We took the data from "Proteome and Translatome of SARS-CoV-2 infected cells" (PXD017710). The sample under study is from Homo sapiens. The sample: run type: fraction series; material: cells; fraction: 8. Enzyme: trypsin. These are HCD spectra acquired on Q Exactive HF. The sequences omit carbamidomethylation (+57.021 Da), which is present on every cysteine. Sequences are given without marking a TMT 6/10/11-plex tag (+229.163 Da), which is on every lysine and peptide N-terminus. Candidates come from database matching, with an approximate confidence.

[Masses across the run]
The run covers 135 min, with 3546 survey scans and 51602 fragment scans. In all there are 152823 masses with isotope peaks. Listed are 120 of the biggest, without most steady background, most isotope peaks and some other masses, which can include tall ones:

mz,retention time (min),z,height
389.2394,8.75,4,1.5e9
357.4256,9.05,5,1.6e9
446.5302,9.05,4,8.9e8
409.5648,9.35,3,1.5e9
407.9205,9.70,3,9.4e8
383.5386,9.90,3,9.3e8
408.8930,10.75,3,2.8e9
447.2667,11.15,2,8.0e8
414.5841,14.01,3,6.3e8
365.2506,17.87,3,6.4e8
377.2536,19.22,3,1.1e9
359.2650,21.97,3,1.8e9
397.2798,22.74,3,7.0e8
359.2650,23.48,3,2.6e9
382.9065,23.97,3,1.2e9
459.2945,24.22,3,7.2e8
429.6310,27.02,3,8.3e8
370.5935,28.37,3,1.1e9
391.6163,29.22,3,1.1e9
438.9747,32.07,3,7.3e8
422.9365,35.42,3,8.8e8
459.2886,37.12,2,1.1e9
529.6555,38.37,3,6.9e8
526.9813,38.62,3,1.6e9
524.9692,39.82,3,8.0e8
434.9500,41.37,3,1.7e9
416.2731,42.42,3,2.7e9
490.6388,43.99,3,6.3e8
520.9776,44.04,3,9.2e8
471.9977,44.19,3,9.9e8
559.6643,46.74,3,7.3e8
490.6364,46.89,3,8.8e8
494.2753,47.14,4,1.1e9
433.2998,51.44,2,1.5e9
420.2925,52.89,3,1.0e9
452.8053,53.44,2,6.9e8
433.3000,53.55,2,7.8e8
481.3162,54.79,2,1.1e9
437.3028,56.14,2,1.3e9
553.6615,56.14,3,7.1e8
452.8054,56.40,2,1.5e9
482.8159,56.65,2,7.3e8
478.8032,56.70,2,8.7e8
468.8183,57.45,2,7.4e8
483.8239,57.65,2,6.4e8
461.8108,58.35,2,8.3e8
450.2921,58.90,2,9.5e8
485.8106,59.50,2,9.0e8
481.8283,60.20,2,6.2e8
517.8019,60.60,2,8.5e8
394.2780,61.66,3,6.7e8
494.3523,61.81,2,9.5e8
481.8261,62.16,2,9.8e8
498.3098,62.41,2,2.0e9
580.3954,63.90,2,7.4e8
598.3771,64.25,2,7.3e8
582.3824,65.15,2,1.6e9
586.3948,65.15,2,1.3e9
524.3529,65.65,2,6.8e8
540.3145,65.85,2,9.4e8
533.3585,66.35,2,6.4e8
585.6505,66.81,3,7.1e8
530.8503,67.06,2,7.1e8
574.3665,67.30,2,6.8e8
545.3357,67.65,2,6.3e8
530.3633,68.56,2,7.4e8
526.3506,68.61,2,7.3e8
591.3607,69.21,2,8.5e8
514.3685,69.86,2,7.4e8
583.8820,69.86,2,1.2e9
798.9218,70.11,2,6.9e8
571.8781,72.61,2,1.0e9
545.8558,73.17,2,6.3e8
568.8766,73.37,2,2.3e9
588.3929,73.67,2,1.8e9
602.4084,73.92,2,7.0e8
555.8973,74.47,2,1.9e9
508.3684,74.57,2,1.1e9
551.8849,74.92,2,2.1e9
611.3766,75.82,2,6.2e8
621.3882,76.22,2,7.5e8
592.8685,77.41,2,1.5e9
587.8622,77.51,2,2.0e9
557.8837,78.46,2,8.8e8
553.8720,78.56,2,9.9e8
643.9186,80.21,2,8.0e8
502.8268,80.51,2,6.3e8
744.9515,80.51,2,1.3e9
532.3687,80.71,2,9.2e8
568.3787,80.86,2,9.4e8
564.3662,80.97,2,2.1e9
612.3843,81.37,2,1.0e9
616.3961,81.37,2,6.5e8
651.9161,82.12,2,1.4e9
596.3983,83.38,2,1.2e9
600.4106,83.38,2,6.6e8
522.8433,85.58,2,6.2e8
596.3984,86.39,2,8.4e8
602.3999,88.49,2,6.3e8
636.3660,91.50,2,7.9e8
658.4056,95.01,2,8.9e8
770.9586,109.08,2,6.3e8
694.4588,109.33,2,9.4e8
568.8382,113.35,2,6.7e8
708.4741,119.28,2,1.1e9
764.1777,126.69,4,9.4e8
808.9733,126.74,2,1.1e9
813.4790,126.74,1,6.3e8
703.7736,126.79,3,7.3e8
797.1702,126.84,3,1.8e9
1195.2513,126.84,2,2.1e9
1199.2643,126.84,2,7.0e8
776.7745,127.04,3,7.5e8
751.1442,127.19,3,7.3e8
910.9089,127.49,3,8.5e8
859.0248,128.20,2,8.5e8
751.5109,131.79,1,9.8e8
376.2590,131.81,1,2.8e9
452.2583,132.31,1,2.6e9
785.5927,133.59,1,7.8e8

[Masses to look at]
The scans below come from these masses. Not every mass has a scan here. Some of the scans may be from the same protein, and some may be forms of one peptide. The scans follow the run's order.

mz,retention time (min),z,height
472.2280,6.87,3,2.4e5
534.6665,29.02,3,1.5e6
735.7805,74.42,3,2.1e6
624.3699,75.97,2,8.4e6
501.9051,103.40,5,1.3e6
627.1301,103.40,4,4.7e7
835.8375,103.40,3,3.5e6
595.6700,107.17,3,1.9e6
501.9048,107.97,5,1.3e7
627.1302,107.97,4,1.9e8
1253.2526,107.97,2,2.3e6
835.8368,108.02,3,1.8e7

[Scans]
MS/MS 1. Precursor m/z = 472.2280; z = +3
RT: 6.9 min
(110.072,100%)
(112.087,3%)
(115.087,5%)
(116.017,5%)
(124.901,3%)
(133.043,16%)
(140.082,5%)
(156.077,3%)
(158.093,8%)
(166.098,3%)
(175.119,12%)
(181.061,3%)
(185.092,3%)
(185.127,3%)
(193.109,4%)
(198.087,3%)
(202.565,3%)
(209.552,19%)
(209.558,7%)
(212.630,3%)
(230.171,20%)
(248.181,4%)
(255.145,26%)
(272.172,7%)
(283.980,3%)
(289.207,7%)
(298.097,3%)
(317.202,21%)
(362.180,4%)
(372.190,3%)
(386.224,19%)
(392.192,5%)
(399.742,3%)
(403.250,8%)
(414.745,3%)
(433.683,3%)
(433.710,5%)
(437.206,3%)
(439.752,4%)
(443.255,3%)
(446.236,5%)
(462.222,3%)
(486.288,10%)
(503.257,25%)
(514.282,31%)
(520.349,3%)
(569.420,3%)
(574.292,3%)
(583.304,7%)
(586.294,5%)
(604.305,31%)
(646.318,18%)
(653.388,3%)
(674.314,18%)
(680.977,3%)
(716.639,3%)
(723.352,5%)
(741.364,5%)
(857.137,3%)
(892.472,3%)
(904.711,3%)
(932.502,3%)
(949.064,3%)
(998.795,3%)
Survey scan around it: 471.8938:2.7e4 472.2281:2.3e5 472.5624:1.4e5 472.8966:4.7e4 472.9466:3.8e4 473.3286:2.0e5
Top candidate: SS(-h2o)QCHTGSSPR - 85%; or other - 15%
Protein: NF-kappa-B-repressing factor (NKRF, O15226)
Identified fragments:
110.072  imm. H
514.282  b3
604.305  y6
255.145  y2-NH3
503.257  y5
317.202  b1
230.171  intact tag
386.224  b2
646.318  a4
674.314  b4
133.043  imm. C(cam)
175.119  y1
486.288  a3
158.093  y1-NH3
272.172  y2
289.207  a1
723.352  y7-H2O
586.294  y6-H2O
741.364  y7
446.236  y4
362.180  y7-H2O++
198.087  internal S(-h2o)Q
112.087  imm. R-NH3
298.097  internal CH
185.092  internal SP

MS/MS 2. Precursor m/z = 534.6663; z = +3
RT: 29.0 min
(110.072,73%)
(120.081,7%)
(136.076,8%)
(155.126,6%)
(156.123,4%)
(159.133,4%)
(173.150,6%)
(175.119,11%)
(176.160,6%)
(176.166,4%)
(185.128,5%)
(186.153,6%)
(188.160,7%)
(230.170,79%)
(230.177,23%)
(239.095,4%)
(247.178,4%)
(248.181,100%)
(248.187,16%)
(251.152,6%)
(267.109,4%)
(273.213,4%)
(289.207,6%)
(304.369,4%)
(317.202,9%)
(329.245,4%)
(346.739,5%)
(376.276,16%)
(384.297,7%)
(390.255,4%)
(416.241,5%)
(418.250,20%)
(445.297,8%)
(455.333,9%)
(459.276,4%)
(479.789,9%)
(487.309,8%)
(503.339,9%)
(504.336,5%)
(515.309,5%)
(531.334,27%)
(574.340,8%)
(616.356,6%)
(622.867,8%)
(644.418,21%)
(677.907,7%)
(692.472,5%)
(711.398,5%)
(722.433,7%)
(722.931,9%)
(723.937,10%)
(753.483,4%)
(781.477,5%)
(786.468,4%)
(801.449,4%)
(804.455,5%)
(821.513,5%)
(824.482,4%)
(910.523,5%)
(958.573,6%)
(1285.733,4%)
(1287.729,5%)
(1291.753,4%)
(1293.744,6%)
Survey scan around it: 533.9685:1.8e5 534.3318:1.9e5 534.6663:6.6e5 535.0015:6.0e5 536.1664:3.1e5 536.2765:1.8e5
Top candidate: not identified

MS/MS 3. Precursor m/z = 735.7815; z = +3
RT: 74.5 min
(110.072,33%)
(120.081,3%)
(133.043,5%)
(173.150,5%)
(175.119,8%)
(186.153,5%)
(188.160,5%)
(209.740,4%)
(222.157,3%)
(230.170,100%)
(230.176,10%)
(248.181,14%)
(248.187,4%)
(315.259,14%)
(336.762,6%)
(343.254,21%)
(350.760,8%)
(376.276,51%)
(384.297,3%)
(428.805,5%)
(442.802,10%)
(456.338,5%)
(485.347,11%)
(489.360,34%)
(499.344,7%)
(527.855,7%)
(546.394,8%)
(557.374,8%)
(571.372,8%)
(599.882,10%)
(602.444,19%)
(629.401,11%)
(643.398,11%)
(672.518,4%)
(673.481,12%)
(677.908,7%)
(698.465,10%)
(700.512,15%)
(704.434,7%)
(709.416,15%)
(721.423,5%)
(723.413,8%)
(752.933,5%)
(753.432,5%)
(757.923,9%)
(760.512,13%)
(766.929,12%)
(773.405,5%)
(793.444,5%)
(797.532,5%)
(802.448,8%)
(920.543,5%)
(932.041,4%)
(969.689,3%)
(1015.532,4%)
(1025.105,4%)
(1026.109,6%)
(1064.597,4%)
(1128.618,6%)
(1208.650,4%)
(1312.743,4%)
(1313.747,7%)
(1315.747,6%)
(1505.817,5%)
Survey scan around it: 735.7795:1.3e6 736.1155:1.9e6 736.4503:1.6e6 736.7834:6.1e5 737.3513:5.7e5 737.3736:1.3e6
Top candidate: IKPSLGSGSCSALIK - 99%
Protein: Putative phospholipase B-like 2 (PLBD2, Q8NHP8)
Identified fragments:
230.170  intact tag
376.276  y1
489.360  y2
343.254  b1
602.444  y3
700.512  b2
315.259  a1
760.512  y5
673.481  y4
766.929  b11++
643.398  b9++
599.882  b8++
442.802  b4++
757.923  b11-H2O++
723.413  b10++
802.448  b12++
350.760  b2++
571.372  b7++
527.855  b6++
499.344  b5++
920.543  y6
793.444  b12-H2O++
1505.817  y13
133.043  imm. C(cam)
1208.650  y10
672.518  a2
932.041  y14++
1064.597  y8
Apparently also in the isolation window: LILEVHQFSR/2 at m/z 735.94, with y1 175.119, b2 456.338, b4 698.465, y6 773.405, b5 797.532, y8 1015.532, y9 1128.618

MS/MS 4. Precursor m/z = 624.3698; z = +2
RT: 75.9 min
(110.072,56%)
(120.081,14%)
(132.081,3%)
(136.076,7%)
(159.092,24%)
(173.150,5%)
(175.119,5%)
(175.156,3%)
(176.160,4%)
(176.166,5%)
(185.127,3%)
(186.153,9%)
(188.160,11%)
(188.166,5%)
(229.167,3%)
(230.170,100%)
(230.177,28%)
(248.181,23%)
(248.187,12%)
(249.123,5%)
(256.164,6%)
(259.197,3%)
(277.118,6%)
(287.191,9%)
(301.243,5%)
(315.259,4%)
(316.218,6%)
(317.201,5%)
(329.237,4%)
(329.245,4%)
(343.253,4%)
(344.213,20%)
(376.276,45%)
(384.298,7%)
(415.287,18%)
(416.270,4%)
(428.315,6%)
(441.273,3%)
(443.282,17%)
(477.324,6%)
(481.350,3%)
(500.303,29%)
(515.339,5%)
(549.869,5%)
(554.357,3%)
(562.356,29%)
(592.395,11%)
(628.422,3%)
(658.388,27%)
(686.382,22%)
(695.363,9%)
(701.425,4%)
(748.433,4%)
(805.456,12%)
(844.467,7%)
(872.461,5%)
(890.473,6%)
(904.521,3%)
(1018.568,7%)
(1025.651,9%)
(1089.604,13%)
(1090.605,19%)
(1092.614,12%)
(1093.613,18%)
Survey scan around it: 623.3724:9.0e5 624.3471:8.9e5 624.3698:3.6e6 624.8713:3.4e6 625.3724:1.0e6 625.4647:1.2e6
Top candidate: GGVGWWK - 99%
Protein: Endoplasmic reticulum lectin 1 (ERLEC1, Q96DZ1)
Identified fragments:
230.170  intact tag
376.276  y1
562.356  y2
500.303  b4
658.388  a5
159.092  imm. W
686.382  b5
344.213  b2
415.287  a3
443.282  b3
805.456  y4
287.191  b1
844.467  a6
316.218  a2
872.461  b6
748.433  y3
259.197  a1
904.521  y5

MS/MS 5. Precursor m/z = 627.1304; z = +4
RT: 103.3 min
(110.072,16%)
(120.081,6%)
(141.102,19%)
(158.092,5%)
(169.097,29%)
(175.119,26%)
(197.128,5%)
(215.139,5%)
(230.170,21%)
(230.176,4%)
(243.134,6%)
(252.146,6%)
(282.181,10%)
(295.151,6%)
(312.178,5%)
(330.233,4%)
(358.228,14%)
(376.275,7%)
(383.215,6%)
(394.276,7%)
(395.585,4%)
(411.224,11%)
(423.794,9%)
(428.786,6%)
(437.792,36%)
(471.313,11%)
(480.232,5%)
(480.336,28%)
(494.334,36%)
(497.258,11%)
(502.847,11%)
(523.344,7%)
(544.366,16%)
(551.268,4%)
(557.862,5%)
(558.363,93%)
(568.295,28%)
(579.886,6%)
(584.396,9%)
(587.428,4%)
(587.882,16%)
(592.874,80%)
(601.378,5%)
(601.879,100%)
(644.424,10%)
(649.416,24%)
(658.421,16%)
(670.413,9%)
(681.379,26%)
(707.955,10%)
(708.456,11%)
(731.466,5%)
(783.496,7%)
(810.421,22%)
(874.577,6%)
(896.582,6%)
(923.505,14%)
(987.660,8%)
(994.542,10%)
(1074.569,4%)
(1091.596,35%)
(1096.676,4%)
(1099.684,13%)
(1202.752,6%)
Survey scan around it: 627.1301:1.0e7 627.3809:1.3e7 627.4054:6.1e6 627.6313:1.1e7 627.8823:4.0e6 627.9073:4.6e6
Top candidate: KISSIQSIVPALEIANAHR - 99%
Protein: 60 kDa heat shock protein, mitochondrial (HSPD1, P10809)
Identified fragments:
601.879  b7++
558.363  b6++
592.874  b7-H2O++
494.334  b5++
437.792  b4++
1091.596  y10
169.097  internal PA
568.295  y5
681.379  y6
175.119  y1
649.416  b8-H2O++
810.421  y7
230.170  intact tag
141.102  internal PA-CO
110.072  imm. H
658.421  b8++
923.505  y8
411.224  internal PALE
497.258  y4
708.456  b9++ isotope
707.955  b9++
282.181  internal PAL
994.542  y9
987.660  b5
394.276  b3++
243.134  internal LE
874.577  b4
428.786  b4-H2O++
383.215  y3
1202.752  b7
295.151  y2-NH3
215.139  internal LE-CO
312.178  y2
480.232  y4-NH3
158.092  y1-NH3
197.128  internal VP
551.268  y5-NH3
587.428  b1
1074.569  y10-NH3

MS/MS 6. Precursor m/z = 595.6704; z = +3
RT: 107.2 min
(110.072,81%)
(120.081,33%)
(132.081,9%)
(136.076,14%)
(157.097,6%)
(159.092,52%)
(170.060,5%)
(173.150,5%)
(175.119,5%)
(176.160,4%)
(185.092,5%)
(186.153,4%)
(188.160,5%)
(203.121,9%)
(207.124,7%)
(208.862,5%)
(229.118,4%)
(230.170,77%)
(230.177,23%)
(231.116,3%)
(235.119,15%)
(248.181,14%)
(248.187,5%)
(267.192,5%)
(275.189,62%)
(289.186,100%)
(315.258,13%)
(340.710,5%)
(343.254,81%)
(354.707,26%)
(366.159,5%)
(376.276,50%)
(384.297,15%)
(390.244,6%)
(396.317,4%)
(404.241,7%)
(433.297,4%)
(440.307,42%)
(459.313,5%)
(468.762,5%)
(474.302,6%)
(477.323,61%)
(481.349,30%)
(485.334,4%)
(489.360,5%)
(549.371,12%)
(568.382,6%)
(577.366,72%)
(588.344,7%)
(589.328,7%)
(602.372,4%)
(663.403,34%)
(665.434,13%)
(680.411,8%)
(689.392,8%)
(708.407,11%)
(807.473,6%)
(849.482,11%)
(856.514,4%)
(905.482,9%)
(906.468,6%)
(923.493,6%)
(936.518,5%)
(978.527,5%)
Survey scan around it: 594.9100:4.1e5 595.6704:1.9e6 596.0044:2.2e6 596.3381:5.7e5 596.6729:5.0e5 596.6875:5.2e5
Top candidate: LPHMVEWWTK - 99%
Protein: 7-methylguanosine phosphate-specific 5'-nucleotidase (NT5C3B, Q969T7)
Identified fragments:
289.186  b3++
110.072  imm. H
343.254  b1
230.170  intact tag
577.366  b3
477.323  y2
159.092  imm. W
376.276  y1
440.307  b2
663.403  y3
354.707  b4++
235.119  internal PH
315.258  a1
549.371  a3
708.407  b4
849.482  y4
203.121  internal MV-CO
680.411  a4
207.124  internal PH-CO
404.241  b5++
807.473  b5
366.159  internal PHM
468.762  b6++
936.518  b6
459.313  y2-H2O
978.527  y5
229.118  internal VE
231.116  internal MV

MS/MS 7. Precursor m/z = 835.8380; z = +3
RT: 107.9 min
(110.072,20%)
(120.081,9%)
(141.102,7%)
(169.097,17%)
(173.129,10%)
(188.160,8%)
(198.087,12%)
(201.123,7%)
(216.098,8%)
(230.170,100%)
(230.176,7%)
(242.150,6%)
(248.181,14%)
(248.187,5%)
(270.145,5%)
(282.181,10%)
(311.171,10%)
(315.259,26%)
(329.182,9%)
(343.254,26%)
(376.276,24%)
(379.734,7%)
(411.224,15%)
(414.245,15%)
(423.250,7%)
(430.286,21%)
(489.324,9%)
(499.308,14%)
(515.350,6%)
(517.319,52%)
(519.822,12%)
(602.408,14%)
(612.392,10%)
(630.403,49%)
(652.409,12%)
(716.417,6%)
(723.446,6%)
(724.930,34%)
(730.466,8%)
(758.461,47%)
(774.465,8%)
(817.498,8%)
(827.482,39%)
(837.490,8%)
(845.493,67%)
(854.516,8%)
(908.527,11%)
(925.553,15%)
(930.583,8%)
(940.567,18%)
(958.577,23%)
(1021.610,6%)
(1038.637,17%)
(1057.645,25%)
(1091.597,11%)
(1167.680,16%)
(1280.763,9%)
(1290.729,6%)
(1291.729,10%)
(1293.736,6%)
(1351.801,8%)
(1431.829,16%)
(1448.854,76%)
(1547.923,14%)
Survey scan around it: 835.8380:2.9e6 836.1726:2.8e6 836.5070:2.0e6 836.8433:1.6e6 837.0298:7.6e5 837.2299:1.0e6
Top candidate: ISSIQSIVPALEIANAHRK - 99%
Protein: 60 kDa heat shock protein, mitochondrial (HSPD1, P10809)
Identified fragments:
230.170  intact tag
1448.854  y11
845.493  b6
517.319  b3
630.403  b4
758.461  b5
827.482  b6-H2O
724.930  y11++
343.254  b1
315.259  a1
1057.645  b8
376.276  y1
958.577  b7
430.286  b2
110.072  imm. H
940.567  b7-H2O
1038.637  y7
169.097  internal PA
1167.680  y8
1431.829  y11-NH3
925.553  y6
411.224  internal PALE
602.408  a4
1547.923  y12
499.308  b3-H2O
652.409  y3-NH3
198.087  internal QS-H2O
519.822  y7++
908.527  y6-NH3
282.181  internal PAL
612.392  b4-H2O
173.129  internal SI-CO
311.171  internal SIQ-H2O
1280.763  y9
329.182  internal SIQ
489.324  a3
774.465  y12++
837.490  y5-NH3
817.498  a6
1351.801  y10
216.098  internal QS
930.583  a7
730.466  a5
854.516  y5
141.102  internal PA-CO
201.123  internal SI
716.417  y11-NH3++
515.350  y2-NH3
242.150  internal IQ
723.446  y4-NH3
1021.610  y7-NH3

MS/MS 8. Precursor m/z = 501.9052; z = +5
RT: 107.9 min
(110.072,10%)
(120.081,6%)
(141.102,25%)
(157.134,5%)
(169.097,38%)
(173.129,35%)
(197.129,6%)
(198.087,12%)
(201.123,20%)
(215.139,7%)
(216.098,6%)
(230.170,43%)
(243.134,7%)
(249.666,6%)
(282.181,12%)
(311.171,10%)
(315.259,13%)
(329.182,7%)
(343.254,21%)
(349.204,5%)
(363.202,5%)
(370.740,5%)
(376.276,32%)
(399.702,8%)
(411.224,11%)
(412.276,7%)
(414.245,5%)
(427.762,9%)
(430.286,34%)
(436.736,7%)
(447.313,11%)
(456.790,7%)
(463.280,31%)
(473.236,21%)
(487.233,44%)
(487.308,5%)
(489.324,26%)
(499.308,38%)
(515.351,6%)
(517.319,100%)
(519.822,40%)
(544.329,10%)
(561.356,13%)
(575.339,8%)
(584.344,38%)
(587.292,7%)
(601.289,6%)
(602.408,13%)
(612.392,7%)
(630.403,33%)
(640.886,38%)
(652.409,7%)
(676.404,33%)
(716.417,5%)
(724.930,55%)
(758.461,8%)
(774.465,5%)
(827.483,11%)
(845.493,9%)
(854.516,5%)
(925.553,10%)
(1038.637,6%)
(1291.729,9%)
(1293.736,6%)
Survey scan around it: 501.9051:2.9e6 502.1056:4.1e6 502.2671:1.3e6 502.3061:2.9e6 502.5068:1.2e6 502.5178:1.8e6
The same neutral mass as scan 7, at another charge and at about the same time. The peaks in common include scan 7's b6, y1, y5, y6, y7, y7++, y11++ and y12++.
Top candidate: ISSIQSIVPALEIANAHRK - 99%
Protein: 60 kDa heat shock protein, mitochondrial (HSPD1, P10809)
Identified fragments:
517.319  b3
724.930  y11++
230.170  intact tag
519.822  y7++
640.886  y9++
584.344  y8++
499.308  b3-H2O
169.097  internal PA
173.129  internal SI-CO
430.286  b2
676.404  y10++
630.403  b4
376.276  y1
463.280  y6++
489.324  a3
141.102  internal PA-CO
343.254  b1
201.123  internal SI
315.259  a1
602.408  a4
198.087  internal QS-H2O
282.181  internal PAL
827.483  b6-H2O
411.224  internal PALE
311.171  internal SIQ-H2O
110.072  imm. H
925.553  y6
427.762  y5++
845.493  b6
575.339  y8-H2O++
758.461  b5
412.276  b2-H2O
329.182  internal SIQ
652.409  y3-NH3
612.392  b4-H2O
215.139  internal LE-CO
243.134  internal LE
197.129  internal VP
216.098  internal QS
1038.637  y7
515.351  y2-NH3
774.465  y12++
854.516  y5
716.417  y11-NH3++
370.740  y4++

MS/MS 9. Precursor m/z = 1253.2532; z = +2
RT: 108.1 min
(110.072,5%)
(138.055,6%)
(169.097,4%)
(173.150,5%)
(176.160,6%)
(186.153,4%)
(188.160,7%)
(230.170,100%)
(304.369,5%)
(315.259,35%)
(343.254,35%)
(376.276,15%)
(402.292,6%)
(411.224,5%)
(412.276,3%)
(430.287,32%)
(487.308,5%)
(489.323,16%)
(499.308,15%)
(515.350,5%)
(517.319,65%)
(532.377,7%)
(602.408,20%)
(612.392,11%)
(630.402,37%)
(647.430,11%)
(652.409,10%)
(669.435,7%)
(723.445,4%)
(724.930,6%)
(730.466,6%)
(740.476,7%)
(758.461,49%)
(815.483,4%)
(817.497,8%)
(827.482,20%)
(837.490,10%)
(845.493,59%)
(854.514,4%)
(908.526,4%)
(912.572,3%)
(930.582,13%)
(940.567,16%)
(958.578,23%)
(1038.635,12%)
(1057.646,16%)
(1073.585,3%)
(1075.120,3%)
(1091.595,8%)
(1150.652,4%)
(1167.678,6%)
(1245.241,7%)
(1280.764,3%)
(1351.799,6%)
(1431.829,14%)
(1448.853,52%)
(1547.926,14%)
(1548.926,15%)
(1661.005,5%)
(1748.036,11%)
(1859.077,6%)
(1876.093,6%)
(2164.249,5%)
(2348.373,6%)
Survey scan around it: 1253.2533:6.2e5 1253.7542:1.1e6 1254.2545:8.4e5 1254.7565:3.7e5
The same neutral mass as scan 7, in a different charge state and at about the same time. Shared peaks include scan 7's y5, y7, y8, y9, y10, y11, y11++ and y12.
Top candidate: ISSIQSIVPALEIANAHRK - 99%
Protein: 60 kDa heat shock protein, mitochondrial (HSPD1, P10809)
Identified fragments:
230.170  intact tag
517.319  b3
845.493  b6
1448.853  y11
758.461  b5
630.402  b4
315.259  a1
343.254  b1
430.287  b2
958.578  b7
827.482  b6-H2O
602.408  a4
1057.646  b8
489.323  a3
940.567  b7-H2O
1548.926  y12 isotope
499.308  b3-H2O
376.276  y1
1431.829  y11-NH3
1547.926  y12
930.582  a7
1038.635  y7
1748.036  y14
612.392  b4-H2O
652.409  y3-NH3
837.490  y5-NH3
817.497  a6
669.435  y3
740.476  y4
532.377  y2
730.466  a5
724.930  y11++
1351.799  y10
1859.077  y15-NH3
1876.093  y15
1167.678  y8
402.292  a2
411.224  internal PALE
515.350  y2-NH3
110.072  imm. H
1661.005  y13
854.514  y5
908.526  y6-NH3
723.445  y4-NH3
169.097  internal PA
1150.652  y8-NH3
1280.764  y9
412.276  b2-H2O

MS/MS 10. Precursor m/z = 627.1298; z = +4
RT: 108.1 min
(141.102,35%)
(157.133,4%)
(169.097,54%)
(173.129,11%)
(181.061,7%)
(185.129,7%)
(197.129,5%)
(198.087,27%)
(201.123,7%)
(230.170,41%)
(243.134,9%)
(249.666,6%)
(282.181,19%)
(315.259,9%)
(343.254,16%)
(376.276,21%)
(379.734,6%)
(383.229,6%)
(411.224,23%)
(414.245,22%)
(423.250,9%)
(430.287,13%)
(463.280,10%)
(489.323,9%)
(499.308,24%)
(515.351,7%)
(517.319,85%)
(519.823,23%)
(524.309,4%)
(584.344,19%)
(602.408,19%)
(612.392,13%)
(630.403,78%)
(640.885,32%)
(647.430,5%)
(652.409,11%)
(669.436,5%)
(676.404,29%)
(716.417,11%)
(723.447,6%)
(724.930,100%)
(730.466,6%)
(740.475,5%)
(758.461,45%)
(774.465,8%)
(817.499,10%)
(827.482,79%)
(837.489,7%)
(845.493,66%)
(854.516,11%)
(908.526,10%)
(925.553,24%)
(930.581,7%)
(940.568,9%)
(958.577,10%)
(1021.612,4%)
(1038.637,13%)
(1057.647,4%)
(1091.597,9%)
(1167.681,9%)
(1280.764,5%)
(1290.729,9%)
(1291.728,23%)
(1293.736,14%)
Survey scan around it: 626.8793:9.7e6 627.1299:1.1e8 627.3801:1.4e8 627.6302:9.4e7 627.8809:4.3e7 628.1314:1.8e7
Same neutral mass as scan 8, in a different charge state and at about the same time. Recurring here: scan 8's y6++, y7, y7++, y8++, y9++, y10++, y11++ and y12++.
Top candidate: ISSIQSIVPALEIANAHRK - 99%
Protein: 60 kDa heat shock protein, mitochondrial (HSPD1, P10809)
Identified fragments:
724.930  y11++
517.319  b3
827.482  b6-H2O
630.403  b4
845.493  b6
169.097  internal PA
758.461  b5
230.170  intact tag
141.102  internal PA-CO
640.885  y9++
676.404  y10++
499.308  b3-H2O
925.553  y6
519.823  y7++
411.224  internal PALE
376.276  y1
584.344  y8++
282.181  internal PAL
602.408  a4
343.254  b1
430.287  b2
1038.637  y7
612.392  b4-H2O
173.129  internal SI-CO
652.409  y3-NH3
854.516  y5
716.417  y11-NH3++
463.280  y6++
958.577  b7
908.526  y6-NH3
817.499  a6
1167.681  y8
489.323  a3
940.568  b7-H2O
315.259  a1
243.134  internal LE
774.465  y12++
837.489  y5-NH3
930.581  a7
185.129  internal AL
201.123  internal SI
515.351  y2-NH3
723.447  y4-NH3
730.466  a5
669.436  y3
1280.764  y9
740.475  y4
197.129  internal VP
524.309  internal PALEI
157.133  internal AL-CO
1057.647  b8
1021.612  y7-NH3

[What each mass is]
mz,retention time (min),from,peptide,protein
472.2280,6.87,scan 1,SS(-h2o)QCHTGSSPR,NKRF
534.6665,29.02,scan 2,unknown,-
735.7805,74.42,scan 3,IKPSLGSGSCSALIK,PLBD2
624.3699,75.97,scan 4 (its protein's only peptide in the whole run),GGVGWWK,ERLEC1 (rests on one peptide)
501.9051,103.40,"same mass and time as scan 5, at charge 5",KISSIQSIVPALEIANAHR,HSPD1
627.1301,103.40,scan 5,KISSIQSIVPALEIANAHR,HSPD1
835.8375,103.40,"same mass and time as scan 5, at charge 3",KISSIQSIVPALEIANAHR,HSPD1
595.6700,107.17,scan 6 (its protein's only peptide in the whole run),LPHMVEWWTK,NT5C3B (rests on one peptide)
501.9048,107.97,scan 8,ISSIQSIVPALEIANAHRK,HSPD1
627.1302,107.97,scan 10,ISSIQSIVPALEIANAHRK,HSPD1
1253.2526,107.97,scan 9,ISSIQSIVPALEIANAHRK,HSPD1
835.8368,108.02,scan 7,ISSIQSIVPALEIANAHRK,HSPD1

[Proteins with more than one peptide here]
- Scans 5, 7, 8, 9 and 10: 2 peptides of 60 kDa heat shock protein, mitochondrial (HSPD1, P10809). These scans cover residues 250-269 of its 573 residues.